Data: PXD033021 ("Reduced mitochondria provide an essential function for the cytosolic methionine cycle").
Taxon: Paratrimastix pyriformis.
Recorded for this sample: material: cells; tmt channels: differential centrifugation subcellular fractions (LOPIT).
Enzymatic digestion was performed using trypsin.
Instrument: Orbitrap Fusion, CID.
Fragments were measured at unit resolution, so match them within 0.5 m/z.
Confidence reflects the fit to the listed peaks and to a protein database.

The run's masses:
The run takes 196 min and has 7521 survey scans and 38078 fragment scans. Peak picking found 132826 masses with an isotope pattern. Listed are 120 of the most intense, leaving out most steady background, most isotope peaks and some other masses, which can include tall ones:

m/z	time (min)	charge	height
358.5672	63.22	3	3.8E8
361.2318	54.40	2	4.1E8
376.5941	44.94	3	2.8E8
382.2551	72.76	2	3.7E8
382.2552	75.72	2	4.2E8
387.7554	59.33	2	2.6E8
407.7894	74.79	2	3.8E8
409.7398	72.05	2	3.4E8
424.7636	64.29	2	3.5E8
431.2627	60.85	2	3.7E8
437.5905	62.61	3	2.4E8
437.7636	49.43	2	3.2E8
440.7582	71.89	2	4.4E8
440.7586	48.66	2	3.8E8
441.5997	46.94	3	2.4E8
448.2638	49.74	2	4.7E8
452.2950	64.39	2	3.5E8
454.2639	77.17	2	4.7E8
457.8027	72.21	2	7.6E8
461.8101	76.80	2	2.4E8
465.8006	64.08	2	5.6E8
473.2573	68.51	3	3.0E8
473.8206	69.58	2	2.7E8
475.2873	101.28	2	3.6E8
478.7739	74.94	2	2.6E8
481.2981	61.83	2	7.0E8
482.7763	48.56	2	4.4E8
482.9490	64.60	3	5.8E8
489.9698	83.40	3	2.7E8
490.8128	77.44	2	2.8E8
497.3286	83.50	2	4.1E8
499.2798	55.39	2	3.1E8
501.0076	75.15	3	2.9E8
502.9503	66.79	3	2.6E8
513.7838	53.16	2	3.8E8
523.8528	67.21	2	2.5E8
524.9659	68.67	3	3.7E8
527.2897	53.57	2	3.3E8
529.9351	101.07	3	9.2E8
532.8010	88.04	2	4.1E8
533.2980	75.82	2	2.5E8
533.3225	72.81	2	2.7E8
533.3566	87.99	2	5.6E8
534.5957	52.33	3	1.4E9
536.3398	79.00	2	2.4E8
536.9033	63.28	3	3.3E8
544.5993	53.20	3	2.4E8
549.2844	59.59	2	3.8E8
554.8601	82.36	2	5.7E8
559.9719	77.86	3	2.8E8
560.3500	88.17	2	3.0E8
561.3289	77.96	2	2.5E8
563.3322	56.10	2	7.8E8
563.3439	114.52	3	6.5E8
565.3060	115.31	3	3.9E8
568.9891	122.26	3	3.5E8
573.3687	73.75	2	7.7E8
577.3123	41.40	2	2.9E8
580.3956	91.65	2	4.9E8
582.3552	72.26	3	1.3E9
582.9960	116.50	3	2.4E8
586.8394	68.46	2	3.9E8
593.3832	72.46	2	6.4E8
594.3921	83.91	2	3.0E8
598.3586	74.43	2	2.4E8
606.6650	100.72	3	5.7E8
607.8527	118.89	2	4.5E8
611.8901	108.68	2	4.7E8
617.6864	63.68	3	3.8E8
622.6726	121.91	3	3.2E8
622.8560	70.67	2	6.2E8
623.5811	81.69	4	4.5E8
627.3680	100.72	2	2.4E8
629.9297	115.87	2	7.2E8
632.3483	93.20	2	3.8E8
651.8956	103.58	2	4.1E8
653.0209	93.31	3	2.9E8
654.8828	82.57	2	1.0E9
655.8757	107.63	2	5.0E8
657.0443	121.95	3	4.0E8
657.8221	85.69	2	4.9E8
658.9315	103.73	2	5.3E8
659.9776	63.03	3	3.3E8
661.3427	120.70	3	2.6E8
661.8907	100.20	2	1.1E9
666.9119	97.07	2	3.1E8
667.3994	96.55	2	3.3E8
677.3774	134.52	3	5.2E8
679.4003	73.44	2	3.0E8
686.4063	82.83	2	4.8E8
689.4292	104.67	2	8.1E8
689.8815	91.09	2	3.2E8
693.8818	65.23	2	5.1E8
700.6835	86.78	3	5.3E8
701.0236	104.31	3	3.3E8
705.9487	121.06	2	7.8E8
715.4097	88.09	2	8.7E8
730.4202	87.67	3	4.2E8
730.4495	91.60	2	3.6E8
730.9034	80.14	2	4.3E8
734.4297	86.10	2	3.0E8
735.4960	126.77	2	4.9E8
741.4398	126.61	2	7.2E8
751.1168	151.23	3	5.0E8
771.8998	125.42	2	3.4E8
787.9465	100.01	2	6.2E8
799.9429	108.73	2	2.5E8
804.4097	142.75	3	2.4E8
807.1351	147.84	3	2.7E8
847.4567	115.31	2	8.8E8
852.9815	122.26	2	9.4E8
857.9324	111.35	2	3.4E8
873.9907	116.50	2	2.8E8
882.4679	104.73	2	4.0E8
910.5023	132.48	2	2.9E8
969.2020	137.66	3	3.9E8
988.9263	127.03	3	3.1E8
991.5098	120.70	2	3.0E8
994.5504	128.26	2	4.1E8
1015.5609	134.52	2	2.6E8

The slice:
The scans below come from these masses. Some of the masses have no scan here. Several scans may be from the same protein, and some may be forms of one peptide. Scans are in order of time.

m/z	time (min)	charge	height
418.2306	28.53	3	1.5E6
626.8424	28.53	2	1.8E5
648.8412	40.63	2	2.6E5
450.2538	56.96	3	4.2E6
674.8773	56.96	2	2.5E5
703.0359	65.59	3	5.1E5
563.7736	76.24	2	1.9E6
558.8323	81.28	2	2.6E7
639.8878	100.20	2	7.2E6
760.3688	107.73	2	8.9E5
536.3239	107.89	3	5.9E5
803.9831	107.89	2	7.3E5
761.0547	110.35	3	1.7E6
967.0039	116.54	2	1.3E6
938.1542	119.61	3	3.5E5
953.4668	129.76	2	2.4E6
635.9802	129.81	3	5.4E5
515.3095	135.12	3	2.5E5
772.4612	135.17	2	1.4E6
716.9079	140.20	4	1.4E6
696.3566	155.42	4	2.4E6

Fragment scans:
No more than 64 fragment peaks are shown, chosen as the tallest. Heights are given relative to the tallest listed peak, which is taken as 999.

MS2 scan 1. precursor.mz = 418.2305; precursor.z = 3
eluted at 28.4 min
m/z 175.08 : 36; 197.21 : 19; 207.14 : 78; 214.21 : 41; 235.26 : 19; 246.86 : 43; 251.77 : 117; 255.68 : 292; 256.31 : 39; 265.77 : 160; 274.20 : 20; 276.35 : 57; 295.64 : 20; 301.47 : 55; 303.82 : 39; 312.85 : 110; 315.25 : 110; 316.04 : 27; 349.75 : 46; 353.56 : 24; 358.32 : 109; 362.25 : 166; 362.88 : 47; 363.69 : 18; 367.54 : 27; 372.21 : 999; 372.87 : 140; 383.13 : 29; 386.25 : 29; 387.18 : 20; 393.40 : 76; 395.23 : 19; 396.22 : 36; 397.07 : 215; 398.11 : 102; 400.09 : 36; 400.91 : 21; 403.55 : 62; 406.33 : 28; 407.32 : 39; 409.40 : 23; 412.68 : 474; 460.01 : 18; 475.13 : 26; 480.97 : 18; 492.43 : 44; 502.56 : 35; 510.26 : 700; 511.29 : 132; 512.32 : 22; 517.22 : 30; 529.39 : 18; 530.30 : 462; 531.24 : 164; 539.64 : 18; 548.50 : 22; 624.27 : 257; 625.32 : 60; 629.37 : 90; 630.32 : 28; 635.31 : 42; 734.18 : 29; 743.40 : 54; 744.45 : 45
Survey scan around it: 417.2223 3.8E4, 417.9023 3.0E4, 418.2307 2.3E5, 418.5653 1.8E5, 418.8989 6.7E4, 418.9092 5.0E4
Peaks accounted for:
y(1)	175.08
y(4)	510.26
y(4)^2	255.68
y(5)	624.27
y(5)^2	312.85
y(6)^2	362.25
b(2)	530.30
b(2)^2	265.77
b(3)	629.37
b(3)^2	315.25
b(4)	743.40
b(4)^2	372.21
y(3)-NH3	396.22
y(4) isotope	511.29
b(2) isotope	531.24
y(5) isotope	625.32
b(3) isotope	630.32
Peptide candidates:
1. [TMT6plex]-YHVNPHTR | confident
Source protein: Transmembrane protein (PAPYR_3475, A0ABQ8UMN6)

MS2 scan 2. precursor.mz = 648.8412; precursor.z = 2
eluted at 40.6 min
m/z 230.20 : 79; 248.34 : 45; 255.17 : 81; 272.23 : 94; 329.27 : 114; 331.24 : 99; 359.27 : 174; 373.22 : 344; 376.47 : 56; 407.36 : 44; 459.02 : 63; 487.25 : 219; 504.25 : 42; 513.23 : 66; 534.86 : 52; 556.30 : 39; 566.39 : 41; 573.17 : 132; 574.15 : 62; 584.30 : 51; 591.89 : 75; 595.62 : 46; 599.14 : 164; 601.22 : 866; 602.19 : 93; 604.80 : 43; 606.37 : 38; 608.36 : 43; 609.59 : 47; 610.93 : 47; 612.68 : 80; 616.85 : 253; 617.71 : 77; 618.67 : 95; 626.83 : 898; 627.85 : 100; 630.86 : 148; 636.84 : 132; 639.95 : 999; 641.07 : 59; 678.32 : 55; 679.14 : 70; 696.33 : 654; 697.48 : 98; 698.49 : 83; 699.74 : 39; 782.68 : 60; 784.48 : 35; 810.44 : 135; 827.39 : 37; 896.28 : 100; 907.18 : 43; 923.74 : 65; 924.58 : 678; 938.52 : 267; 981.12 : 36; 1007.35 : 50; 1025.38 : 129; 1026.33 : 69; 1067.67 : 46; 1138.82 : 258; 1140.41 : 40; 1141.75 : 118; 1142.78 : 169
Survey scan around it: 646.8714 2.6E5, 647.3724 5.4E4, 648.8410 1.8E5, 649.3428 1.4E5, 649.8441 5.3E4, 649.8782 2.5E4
Peaks accounted for:
y(2)	272.23
y(3)	373.22
y(5)	599.14
y(6)	696.33
y(7)	810.44
y(8)	938.52
b(1)	359.27
b(2)	487.25
b(3)	601.22
b(6)	924.58
b(7)	1025.38
y(2)-NH3	255.17
y(6)-H2O	678.32
b(3)-NH3	584.30
b(7)-H2O	1007.35
a(1)	331.24
a(3)	573.17
prec-H2O^2	639.95
b(3) isotope	602.19
y(6) isotope	697.48
b(7) isotope	1026.33
Peptide candidates:
1. [TMT6plex]-Q[Deamidated]QNPPETPR | confident
Source protein: Transmembrane protein (PAPYR_3475, A0ABQ8UMN6)

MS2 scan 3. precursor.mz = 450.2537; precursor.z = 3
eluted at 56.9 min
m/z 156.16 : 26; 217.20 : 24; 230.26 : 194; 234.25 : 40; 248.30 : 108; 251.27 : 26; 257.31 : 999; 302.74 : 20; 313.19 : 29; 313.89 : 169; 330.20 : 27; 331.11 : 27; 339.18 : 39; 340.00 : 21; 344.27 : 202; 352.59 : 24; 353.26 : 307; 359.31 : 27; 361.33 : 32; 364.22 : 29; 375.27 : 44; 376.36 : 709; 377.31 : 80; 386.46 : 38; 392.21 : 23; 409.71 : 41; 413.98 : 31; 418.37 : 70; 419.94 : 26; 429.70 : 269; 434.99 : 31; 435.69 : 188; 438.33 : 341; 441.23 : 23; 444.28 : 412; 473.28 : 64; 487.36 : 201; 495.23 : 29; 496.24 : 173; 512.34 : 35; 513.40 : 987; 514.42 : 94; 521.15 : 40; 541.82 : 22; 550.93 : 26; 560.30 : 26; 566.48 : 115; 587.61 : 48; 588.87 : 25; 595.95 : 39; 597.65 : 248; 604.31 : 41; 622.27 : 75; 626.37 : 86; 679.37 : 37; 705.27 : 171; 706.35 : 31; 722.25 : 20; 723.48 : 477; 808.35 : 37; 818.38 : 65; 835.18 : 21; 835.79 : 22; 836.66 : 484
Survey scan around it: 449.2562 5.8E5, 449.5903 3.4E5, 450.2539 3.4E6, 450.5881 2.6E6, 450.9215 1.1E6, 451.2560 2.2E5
Peaks accounted for:
y(1)	376.36
y(2)	513.40
y(2)^2	257.31
y(3)	626.37
y(3)^2	313.89
b(1)	361.33
b(3)	622.27
b(4)	723.48
b(5)	836.66
b(6)^2	487.36
y(2)-NH3	496.24
b(3)-H2O	604.31
b(4)-H2O^2	353.26
prec-H2O^3	444.28
y(1) isotope	377.31
y(2) isotope	514.42
Peptide candidates:
1. [TMT6plex]-MC[Carbamidomethyl]TTIHK[TMT6plex] | confident
Source protein: Nucleolar GTP-binding protein 1 (PAPYR_7675, A0ABQ8UF03)

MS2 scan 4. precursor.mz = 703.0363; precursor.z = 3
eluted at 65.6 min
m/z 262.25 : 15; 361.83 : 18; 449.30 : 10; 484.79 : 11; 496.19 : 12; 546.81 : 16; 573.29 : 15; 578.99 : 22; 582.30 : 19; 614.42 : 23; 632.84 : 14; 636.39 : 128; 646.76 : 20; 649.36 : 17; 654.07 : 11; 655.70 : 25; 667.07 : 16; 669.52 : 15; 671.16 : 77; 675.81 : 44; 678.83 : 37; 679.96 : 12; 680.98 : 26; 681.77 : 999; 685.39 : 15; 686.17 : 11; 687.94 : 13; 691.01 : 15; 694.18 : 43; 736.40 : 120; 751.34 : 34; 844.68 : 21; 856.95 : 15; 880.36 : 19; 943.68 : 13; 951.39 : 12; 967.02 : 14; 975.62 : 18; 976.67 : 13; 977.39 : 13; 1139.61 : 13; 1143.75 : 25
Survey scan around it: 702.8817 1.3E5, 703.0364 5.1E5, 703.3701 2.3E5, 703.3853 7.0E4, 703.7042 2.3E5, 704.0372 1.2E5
Peaks accounted for:
y(6)	636.39
y(7)	751.34
b(6)^2	578.99
b(7)^2	614.42
b(8)^2	678.83
b(9)^2	736.40
Peptide candidates:
1. [TMT6plex]-K[TMT6plex]YM[Oxidation]ASTAEN[Deamidated]GALYGR | confident
Source protein: Profilin (PAPYR_7063, A0ABQ8UHU8)

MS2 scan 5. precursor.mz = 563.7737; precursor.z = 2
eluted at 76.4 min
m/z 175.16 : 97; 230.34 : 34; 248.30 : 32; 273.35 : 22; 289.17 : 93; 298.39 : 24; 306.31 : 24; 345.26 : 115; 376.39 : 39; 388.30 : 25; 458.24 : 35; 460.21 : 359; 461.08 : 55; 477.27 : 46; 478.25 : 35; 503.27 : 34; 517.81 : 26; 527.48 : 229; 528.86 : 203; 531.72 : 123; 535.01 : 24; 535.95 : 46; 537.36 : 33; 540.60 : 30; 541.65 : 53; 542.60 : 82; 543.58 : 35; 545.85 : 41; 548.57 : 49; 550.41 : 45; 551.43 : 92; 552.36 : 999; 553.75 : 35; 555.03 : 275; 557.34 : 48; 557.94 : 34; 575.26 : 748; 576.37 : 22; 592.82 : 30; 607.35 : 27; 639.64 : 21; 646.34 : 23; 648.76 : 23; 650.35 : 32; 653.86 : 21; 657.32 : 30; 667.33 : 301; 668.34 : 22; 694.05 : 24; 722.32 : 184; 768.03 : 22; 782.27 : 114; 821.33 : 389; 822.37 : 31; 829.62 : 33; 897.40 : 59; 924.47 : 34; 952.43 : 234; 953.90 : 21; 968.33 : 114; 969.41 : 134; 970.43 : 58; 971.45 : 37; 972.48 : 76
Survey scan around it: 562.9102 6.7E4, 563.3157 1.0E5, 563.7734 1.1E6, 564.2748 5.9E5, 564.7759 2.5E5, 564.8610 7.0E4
Peaks accounted for:
y(1)	175.16
y(2)	306.31
y(4)	552.36
y(5)	667.33
y(6)	782.27
b(1)	345.26
b(2)	460.21
b(3)	575.26
b(4)	722.32
b(5)	821.33
b(6)	952.43
y(2)-NH3	289.17
y(3)-NH3	388.30
y(5)-NH3	650.35
b(3)-H2O	557.34
a(6)	924.47
prec-H2O^2	555.03
b(2) isotope	461.08
b(3) isotope	576.37
y(5) isotope	668.34
b(5) isotope	822.37
Peptide candidates:
1. [TMT6plex]-DDDFVMR | confident
Source protein: Histidine-type phosphatase (PAPYR_704, A0ABQ8UYQ0)

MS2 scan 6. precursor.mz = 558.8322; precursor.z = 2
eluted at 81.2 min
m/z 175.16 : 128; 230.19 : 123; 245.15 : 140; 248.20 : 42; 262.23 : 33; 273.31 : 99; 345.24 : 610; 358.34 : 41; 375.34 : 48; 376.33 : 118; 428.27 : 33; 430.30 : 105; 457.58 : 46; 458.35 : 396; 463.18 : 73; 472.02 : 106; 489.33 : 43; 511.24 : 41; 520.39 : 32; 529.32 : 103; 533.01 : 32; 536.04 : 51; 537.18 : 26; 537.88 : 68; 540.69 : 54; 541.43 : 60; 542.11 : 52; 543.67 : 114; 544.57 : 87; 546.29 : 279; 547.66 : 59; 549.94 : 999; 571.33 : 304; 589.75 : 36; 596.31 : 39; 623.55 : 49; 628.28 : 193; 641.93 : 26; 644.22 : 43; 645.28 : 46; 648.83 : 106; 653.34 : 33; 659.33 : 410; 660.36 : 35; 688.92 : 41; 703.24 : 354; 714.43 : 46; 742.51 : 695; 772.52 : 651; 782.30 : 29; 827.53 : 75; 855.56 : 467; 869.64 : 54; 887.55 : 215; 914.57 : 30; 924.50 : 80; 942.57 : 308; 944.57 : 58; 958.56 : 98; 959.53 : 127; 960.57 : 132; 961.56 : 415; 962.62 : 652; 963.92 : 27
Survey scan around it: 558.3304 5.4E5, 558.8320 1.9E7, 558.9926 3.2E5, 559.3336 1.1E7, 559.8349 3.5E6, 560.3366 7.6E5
Peaks accounted for:
y(1)	175.16
y(2)	262.23
y(3)	375.34
y(4)	489.33
y(5)	546.29
y(6)	659.33
y(7)	772.52
b(1)	345.24
b(2)	458.35
b(3)	571.33
b(4)	628.28
b(5)	742.51
b(6)	855.56
b(7)	942.57
y(3)-NH3	358.34
y(5)-NH3	529.32
b(7)-H2O	924.50
a(2)	430.30
a(5)	714.43
a(6)	827.53
a(7)	914.57
y(2)-NH3 or y(4)^2	245.15
prec-H2O^2	549.94
y(6) isotope	660.36
Peptide candidates:
1. [TMT6plex]-DIIGNISR | confident
Source protein: Nucleolar GTP-binding protein 1 (PAPYR_7675, A0ABQ8UF03)

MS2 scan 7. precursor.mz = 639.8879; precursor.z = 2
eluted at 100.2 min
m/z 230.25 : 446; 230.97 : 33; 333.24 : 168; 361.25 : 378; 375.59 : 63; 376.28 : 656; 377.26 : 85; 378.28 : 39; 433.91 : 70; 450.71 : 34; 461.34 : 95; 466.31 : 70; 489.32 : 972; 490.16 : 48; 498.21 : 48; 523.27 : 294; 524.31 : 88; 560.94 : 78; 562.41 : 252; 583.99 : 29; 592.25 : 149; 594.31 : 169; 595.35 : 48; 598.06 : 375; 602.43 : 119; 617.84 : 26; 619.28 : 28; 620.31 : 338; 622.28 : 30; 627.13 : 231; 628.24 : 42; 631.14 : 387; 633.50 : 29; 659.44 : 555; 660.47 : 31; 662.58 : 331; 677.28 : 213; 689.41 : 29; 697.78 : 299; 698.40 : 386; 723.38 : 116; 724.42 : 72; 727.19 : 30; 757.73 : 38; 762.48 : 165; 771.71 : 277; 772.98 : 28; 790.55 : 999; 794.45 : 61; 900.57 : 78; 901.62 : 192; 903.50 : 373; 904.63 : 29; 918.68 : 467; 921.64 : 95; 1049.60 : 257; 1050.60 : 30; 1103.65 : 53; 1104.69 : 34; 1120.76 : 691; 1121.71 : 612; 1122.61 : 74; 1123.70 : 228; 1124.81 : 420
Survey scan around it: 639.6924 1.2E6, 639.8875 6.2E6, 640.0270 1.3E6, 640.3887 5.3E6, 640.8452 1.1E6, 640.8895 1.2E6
Peaks accounted for:
y(1)	376.28
y(2)	489.32
y(3)	602.43
y(4)	659.44
y(5)	790.55
y(6)	918.68
b(1)	361.25
b(3)	620.31
b(4)	677.28
b(6)	903.50
y(6)-H2O	900.57
y(6)-NH3	901.62
a(1)	333.24
a(2)	461.34
a(3)	592.25
prec-H2O^2	631.14
y(1) isotope	377.26
y(2) isotope	490.16
y(4) isotope	660.47
b(6) isotope	904.63
Peptide candidates:
1. [TMT6plex]-MQMGILK[TMT6plex] | confident
Source protein: Transmembrane protein (PAPYR_3475, A0ABQ8UMN6)

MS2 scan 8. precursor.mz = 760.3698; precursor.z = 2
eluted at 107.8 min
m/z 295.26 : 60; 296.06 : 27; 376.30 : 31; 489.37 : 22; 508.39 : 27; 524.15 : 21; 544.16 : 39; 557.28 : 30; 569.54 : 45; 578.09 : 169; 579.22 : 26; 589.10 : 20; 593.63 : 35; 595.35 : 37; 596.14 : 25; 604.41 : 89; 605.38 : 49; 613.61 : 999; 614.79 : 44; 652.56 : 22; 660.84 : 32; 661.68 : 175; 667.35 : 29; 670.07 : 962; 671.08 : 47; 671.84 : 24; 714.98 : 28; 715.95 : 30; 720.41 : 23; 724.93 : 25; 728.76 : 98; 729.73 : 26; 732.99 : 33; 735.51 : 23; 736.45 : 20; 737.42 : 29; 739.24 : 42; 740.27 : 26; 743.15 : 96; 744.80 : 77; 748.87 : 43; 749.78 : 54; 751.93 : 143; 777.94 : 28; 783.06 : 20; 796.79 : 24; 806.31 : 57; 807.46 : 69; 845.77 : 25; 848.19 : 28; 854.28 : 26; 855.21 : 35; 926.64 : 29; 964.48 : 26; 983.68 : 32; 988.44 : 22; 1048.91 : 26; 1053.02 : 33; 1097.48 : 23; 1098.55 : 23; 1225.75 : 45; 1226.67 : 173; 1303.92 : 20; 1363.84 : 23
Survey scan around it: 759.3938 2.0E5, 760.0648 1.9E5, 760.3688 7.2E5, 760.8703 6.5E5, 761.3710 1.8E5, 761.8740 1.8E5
Peaks accounted for:
y(2)	295.26
y(7)	737.42
b(3)	595.35
b(7)	983.68
b(8)	1097.48
b(10)	1225.75
y(7)-NH3	720.41
Peptide candidates:
1. [TMT6plex]-YMASTAENGALY | probable
Source protein: Profilin (PAPYR_7063, A0ABQ8UHU8)

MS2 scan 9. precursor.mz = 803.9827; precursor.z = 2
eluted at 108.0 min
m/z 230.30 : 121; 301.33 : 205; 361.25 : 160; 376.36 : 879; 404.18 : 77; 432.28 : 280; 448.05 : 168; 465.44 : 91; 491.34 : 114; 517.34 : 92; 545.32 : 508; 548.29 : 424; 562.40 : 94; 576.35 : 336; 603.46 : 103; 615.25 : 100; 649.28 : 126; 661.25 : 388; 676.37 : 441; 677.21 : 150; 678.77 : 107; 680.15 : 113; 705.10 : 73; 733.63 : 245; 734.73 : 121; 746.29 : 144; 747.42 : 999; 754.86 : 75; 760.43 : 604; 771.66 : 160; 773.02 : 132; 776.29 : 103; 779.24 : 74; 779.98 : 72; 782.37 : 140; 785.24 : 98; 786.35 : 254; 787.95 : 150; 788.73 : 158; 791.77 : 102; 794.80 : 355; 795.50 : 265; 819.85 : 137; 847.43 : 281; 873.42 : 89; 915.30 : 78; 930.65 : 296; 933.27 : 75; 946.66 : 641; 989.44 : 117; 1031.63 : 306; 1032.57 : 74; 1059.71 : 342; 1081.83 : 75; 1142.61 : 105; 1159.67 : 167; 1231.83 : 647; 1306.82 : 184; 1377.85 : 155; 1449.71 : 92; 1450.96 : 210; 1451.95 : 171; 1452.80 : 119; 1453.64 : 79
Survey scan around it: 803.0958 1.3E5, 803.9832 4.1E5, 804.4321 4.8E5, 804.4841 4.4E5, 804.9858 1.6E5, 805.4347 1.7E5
Peaks accounted for:
y(1)	376.36
y(2)	491.34
y(4)	661.25
y(5)	760.43
y(6)	873.42
y(7)	930.65
y(8)	1031.63
y(9)	1159.67
y(10)	1306.82
b(1)	301.33
b(2)	448.05
b(3)	576.35
b(6)	847.43
b(7)	946.66
b(8)	1059.71
b(10)	1231.83
y(9)-NH3	1142.61
a(4)	649.28
y(3) or a(3)	548.29
prec-H2O^2	794.80
y(8) isotope	1032.57
Peptide candidates:
1. [TMT6plex]-AFQTGIVIGDK[TMT6plex] | confident
Source protein: Profilin (PAPYR_7063, A0ABQ8UHU8)

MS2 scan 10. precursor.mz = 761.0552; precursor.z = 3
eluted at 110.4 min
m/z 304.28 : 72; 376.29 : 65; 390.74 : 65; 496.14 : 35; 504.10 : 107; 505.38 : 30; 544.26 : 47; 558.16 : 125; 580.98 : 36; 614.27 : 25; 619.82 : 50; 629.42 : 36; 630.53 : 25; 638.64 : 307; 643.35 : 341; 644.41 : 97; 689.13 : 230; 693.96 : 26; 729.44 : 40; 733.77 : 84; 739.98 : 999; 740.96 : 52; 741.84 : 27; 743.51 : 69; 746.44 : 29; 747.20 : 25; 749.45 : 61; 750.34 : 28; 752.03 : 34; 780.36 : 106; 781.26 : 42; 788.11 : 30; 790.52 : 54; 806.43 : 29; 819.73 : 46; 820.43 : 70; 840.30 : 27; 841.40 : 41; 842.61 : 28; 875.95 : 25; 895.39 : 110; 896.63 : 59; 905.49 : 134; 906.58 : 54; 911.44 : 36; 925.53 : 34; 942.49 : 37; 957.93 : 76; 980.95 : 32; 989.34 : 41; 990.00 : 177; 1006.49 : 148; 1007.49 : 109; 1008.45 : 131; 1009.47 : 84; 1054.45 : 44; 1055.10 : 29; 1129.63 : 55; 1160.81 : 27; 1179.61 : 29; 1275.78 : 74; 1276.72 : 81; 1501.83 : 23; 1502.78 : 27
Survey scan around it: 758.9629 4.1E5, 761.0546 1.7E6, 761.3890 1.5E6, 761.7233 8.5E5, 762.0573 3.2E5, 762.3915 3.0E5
Peaks accounted for:
y(2)	304.28
y(6)	780.36
y(6)^2	390.74
y(7)	895.39
y(8)	1008.45
y(11)	1275.78
y(11)^2	638.64
y(12)^2	689.13
y(13)^2	746.44
b(2)	544.26
b(4)	790.52
b(5)	905.49
b(6)	1006.49
b(10)^2	693.96
b(11)	1501.83
y(5) or b(3)	643.35
y(6) isotope	781.26
b(5) isotope	906.58
b(6) isotope	1007.49
y(8) isotope	1009.47
Peptide candidates:
1. [TMT6plex]-WQVM[Oxidation]DTPGILDHPLEER | confident
Source protein: Nucleolar GTP-binding protein 1 (PAPYR_7675, A0ABQ8UF03)

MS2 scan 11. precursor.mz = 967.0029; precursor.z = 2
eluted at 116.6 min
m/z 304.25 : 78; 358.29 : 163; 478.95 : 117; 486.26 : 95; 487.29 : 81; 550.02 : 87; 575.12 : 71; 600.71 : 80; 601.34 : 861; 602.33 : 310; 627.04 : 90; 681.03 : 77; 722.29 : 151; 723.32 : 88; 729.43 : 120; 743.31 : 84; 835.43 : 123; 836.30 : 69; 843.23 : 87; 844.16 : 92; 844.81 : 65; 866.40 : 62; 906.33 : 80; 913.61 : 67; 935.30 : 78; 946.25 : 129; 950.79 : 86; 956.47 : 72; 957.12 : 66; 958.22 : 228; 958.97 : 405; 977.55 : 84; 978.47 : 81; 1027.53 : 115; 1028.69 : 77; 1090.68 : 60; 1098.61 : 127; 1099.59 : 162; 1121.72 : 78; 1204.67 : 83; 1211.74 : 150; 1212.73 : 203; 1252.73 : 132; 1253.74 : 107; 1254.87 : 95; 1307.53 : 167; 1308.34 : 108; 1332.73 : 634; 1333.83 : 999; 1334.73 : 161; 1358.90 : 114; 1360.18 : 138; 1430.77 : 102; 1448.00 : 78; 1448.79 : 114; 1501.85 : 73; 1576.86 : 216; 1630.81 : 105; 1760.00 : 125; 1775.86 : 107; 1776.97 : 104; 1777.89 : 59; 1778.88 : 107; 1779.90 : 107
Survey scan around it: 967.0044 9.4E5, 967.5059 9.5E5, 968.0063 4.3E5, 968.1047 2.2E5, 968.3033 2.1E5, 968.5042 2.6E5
Peaks accounted for:
y(2)	304.25
y(5)	575.12
y(6)	722.29
y(7)	835.43
y(9)	977.55
y(10)	1090.68
y(11)	1204.67
y(13)	1332.73
b(1)	358.29
b(3)	601.34
b(5)	729.43
b(7)	956.47
b(8)	1027.53
b(9)	1098.61
b(10)	1211.74
b(11)	1358.90
y(14)-NH3	1430.77
b(2) or y(4)-H2O	486.26
prec-H2O^2	958.22
prec-NH3^2	958.97
b(3) isotope	602.33
y(6) isotope	723.32
y(7) isotope	836.30
b(8) isotope	1028.69
Peptide candidates:
1. [TMT6plex]-QQDGANIAAIFAAEER | confident
Source protein: Profilin (PAPYR_7063, A0ABQ8UHU8)

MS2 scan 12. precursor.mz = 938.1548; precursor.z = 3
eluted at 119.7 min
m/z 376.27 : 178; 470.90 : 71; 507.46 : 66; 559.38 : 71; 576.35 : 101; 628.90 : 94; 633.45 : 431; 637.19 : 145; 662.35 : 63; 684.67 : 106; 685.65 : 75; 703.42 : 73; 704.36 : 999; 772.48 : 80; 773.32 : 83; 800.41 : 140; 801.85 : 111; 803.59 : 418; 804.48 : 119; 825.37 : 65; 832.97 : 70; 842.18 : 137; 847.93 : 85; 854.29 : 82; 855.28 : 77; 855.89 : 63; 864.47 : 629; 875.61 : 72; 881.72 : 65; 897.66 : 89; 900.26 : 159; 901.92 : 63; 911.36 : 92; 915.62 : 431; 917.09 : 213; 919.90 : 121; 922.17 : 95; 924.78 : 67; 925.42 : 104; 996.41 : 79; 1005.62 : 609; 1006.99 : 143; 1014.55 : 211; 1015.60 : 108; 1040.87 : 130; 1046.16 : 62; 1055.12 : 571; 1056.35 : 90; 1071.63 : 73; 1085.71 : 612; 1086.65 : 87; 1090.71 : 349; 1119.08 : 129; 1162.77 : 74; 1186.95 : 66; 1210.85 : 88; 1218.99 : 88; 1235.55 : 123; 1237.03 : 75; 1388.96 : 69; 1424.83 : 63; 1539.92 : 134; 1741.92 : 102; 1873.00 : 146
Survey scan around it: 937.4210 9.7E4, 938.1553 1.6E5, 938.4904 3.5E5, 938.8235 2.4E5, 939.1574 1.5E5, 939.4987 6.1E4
Peaks accounted for:
y(1)	376.27
y(3)	576.35
y(4)	633.45
y(5)	704.36
y(6)	803.59
y(7)^2	470.90
y(8)	1071.63
y(14)^2	864.47
y(15)^2	900.26
y(17)^2	1006.99
y(22)^2	1235.55
b(6)	800.41
b(7)	915.62
b(8)	1014.55
b(9)	1085.71
b(12)	1424.83
b(13)	1539.92
b(15)	1741.92
b(16)	1873.00
b(17)^2	1005.62
b(18)^2	1055.12
b(19)^2	1090.71
b(20)^2	1119.08
b(22)^2	1218.99
b(7)-H2O	897.66
b(18)-H2O^2	1046.16
a(6)	772.48
y(6) isotope	804.48
b(8) isotope	1015.60
b(9) isotope	1086.65
Peptide candidates:
1. [TMT6plex]-LSEAGLDVAPEIDSDMHVAGAEK[TMT6plex] | confident
Source protein: Nucleolar GTP-binding protein 1 (PAPYR_7675, A0ABQ8UF03)

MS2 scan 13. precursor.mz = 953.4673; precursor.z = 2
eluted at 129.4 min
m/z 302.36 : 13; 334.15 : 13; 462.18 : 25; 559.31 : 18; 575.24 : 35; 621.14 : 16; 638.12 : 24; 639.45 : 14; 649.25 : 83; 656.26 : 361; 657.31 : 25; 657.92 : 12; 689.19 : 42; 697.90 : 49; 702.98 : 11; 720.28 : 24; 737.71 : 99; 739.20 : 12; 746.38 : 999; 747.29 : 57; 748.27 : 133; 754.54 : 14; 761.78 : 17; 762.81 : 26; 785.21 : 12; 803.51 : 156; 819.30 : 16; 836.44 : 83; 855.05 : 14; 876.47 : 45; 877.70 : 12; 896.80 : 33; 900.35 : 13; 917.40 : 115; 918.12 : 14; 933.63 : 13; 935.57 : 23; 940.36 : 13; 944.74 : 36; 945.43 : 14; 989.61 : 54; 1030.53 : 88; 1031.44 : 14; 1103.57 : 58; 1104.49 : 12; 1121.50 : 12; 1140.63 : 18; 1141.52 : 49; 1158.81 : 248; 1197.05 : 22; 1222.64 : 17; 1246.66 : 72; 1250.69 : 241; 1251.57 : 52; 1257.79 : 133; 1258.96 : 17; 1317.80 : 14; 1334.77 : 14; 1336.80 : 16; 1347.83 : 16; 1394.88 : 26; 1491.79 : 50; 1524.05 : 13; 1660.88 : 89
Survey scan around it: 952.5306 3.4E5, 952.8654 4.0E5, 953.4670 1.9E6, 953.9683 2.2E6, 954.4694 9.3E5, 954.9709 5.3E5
Peaks accounted for:
y(4)	462.18
y(6)	656.26
y(7)	803.51
y(8)	917.40
y(9)	1030.53
y(10)	1158.81
y(11)	1257.79
y(12)	1394.88
y(12)^2	697.90
y(13)	1491.79
y(13)^2	746.38
b(5)	649.25
b(6)	748.27
b(7)	876.47
b(8)	989.61
b(9)	1103.57
b(10)	1250.69
b(14)	1660.88
y(10)-NH3	1141.52
y(13)-H2O^2	737.71
a(6)	720.28
prec-H2O^2	944.74
y(6) isotope	657.31
y(9) isotope	1031.44
b(9) isotope	1104.49
b(10) isotope	1251.57
y(11) isotope	1258.96
Peptide candidates:
1. [Acetyl]-AWDPHVQLNFPPTDAR | confident
Source protein: Profilin (PAPYR_7063, A0ABQ8UHU8)

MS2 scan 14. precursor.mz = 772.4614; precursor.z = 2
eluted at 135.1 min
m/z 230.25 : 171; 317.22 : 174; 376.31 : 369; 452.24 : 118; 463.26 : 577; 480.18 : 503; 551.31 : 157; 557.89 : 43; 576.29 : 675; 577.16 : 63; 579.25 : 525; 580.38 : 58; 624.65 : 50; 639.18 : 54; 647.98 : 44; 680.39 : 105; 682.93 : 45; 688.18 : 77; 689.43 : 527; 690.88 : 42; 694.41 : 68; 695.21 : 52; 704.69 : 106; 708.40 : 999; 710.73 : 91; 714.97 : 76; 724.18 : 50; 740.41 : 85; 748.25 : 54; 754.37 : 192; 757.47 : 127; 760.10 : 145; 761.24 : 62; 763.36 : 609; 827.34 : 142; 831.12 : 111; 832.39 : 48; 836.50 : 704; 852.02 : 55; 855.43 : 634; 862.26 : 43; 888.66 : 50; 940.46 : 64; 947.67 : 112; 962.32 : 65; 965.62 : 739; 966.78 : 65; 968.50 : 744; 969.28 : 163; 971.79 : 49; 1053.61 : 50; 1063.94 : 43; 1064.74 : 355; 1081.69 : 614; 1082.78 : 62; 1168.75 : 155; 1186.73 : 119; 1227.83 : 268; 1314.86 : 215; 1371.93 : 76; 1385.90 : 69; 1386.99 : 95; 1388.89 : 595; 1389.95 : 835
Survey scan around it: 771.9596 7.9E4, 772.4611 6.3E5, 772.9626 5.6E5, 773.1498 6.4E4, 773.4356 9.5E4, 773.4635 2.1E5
Peaks accounted for:
y(1)	376.31
y(2)	463.26
y(3)	576.29
y(4)	689.43
y(5)	836.50
y(6)	965.62
y(7)	1064.74
y(8)	1227.83
b(1)	317.22
b(2)	480.18
b(3)	579.25
b(4)	708.40
b(5)	855.43
b(6)	968.50
b(7)	1081.69
b(8)	1168.75
y(6)-H2O	947.67
a(2)	452.24
a(3)	551.31
a(4)	680.39
a(6)	940.46
a(7)	1053.61
prec-H2O^2	763.36
y(3) isotope	577.16
b(3) isotope	580.38
y(6) isotope	966.78
b(7) isotope	1082.78
Peptide candidates:
1. [TMT6plex]-SYVEFLLSK[TMT6plex] | confident
Source protein: Eukaryotic translation initiation factor 3 subunit E (PAPYR_4895, A0ABQ8UM88)

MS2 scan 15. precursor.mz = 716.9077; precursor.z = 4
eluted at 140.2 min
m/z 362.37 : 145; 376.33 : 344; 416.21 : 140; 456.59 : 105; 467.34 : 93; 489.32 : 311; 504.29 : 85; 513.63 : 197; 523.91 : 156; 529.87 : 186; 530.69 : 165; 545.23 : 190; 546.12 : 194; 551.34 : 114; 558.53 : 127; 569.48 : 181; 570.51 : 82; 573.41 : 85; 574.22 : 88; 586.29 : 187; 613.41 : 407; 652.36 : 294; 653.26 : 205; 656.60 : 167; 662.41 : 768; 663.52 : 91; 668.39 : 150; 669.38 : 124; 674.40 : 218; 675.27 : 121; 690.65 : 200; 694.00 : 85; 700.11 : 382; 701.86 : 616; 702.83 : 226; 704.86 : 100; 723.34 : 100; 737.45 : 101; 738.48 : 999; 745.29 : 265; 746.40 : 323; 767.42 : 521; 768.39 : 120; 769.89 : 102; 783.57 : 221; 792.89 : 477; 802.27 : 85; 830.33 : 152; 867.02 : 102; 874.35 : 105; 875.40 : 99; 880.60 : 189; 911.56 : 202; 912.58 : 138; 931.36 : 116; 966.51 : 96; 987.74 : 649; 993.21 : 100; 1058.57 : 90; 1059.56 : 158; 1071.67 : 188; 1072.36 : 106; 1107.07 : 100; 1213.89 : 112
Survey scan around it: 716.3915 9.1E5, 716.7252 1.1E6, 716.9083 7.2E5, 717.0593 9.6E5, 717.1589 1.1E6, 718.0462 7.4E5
Peaks accounted for:
y(1)	376.33
y(2)	489.32
y(3)	652.36
y(4)	767.42
y(5)	880.60
y(14)^2	966.51
y(16)^2	1071.67
b(2)	416.21
b(4)	586.29
b(5)	723.34
b(5)^2	362.37
b(7)^2	467.34
b(8)^2	523.91
b(11)^2	701.86
b(12)^2	769.89
b(15)^3	613.41
b(16)^2	993.21
b(16)^3	662.41
b(17)^3	700.11
b(18)^2	1107.07
b(18)^3	738.48
b(19)^3	792.89
y(4) isotope	768.39
Peptide candidates:
1. [TMT6plex]-DAGLHPILLNQHLGEFIDYLK[TMT6plex] | confident
Source protein: Profilin (PAPYR_7063, A0ABQ8UHU8)

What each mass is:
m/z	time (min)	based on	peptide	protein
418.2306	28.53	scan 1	[TMT6plex]-YHVNPHTR	Transmembrane protein (A0ABQ8UMN6)
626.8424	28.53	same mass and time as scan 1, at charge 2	[TMT6plex]-YHVNPHTR	Transmembrane protein (A0ABQ8UMN6)
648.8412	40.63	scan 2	[TMT6plex]-Q[Deamidated]QNPPETPR	Transmembrane protein (A0ABQ8UMN6)
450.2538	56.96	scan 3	[TMT6plex]-MC[Carbamidomethyl]TTIHK[TMT6plex]	Nucleolar GTP-binding protein 1 (A0ABQ8UF03)
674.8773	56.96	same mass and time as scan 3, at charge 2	[TMT6plex]-MC[Carbamidomethyl]TTIHK[TMT6plex]	Nucleolar GTP-binding protein 1 (A0ABQ8UF03)
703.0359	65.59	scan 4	[TMT6plex]-K[TMT6plex]YM[Oxidation]ASTAEN[Deamidated]GALYGR	Profilin (A0ABQ8UHU8)
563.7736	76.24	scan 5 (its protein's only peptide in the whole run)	[TMT6plex]-DDDFVMR	Histidine-type phosphatase (A0ABQ8UYQ0) (rests on one peptide)
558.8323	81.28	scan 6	[TMT6plex]-DIIGNISR	Nucleolar GTP-binding protein 1 (A0ABQ8UF03)
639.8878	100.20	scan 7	[TMT6plex]-MQMGILK[TMT6plex]	Transmembrane protein (A0ABQ8UMN6)
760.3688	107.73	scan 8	[TMT6plex]-YMASTAENGALY	Profilin (A0ABQ8UHU8)
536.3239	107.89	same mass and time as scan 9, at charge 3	[TMT6plex]-AFQTGIVIGDK[TMT6plex]	Profilin (A0ABQ8UHU8)
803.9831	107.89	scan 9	[TMT6plex]-AFQTGIVIGDK[TMT6plex]	Profilin (A0ABQ8UHU8)
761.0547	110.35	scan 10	[TMT6plex]-WQVM[Oxidation]DTPGILDHPLEER	Nucleolar GTP-binding protein 1 (A0ABQ8UF03)
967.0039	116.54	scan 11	[TMT6plex]-QQDGANIAAIFAAEER	Profilin (A0ABQ8UHU8)
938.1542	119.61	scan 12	[TMT6plex]-LSEAGLDVAPEIDSDMHVAGAEK[TMT6plex]	Nucleolar GTP-binding protein 1 (A0ABQ8UF03)
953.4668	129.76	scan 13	[Acetyl]-AWDPHVQLNFPPTDAR	Profilin (A0ABQ8UHU8)
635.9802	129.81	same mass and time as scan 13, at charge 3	[Acetyl]-AWDPHVQLNFPPTDAR	Profilin (A0ABQ8UHU8)
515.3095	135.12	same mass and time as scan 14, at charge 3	[TMT6plex]-SYVEFLLSK[TMT6plex]	Eukaryotic translation initiation factor 3 subunit E (A0ABQ8UM88)
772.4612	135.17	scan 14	[TMT6plex]-SYVEFLLSK[TMT6plex]	Eukaryotic translation initiation factor 3 subunit E (A0ABQ8UM88)
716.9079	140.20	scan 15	[TMT6plex]-DAGLHPILLNQHLGEFIDYLK[TMT6plex]	Profilin (A0ABQ8UHU8)
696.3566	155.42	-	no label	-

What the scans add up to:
- Scans 1, 2 and 7: 3 peptides of Transmembrane protein (PAPYR_3475, A0ABQ8UMN6). These scans cover residues 90-98, 238-244 and 277-284 of its 328 residues.
- Scans 3, 6, 10 and 12: 4 peptides of Nucleolar GTP-binding protein 1 (PAPYR_7675, A0ABQ8UF03). These scans cover residues 104-111, 137-143, 217-233 and 518-540 of its 735 residues.
- Scans 4, 8, 9, 11, 13 and 15: 6 peptides of Profilin (PAPYR_7063, A0ABQ8UHU8). These scans cover residues 2-17, 39-54, 74-99 and 122-142 of its 146 residues.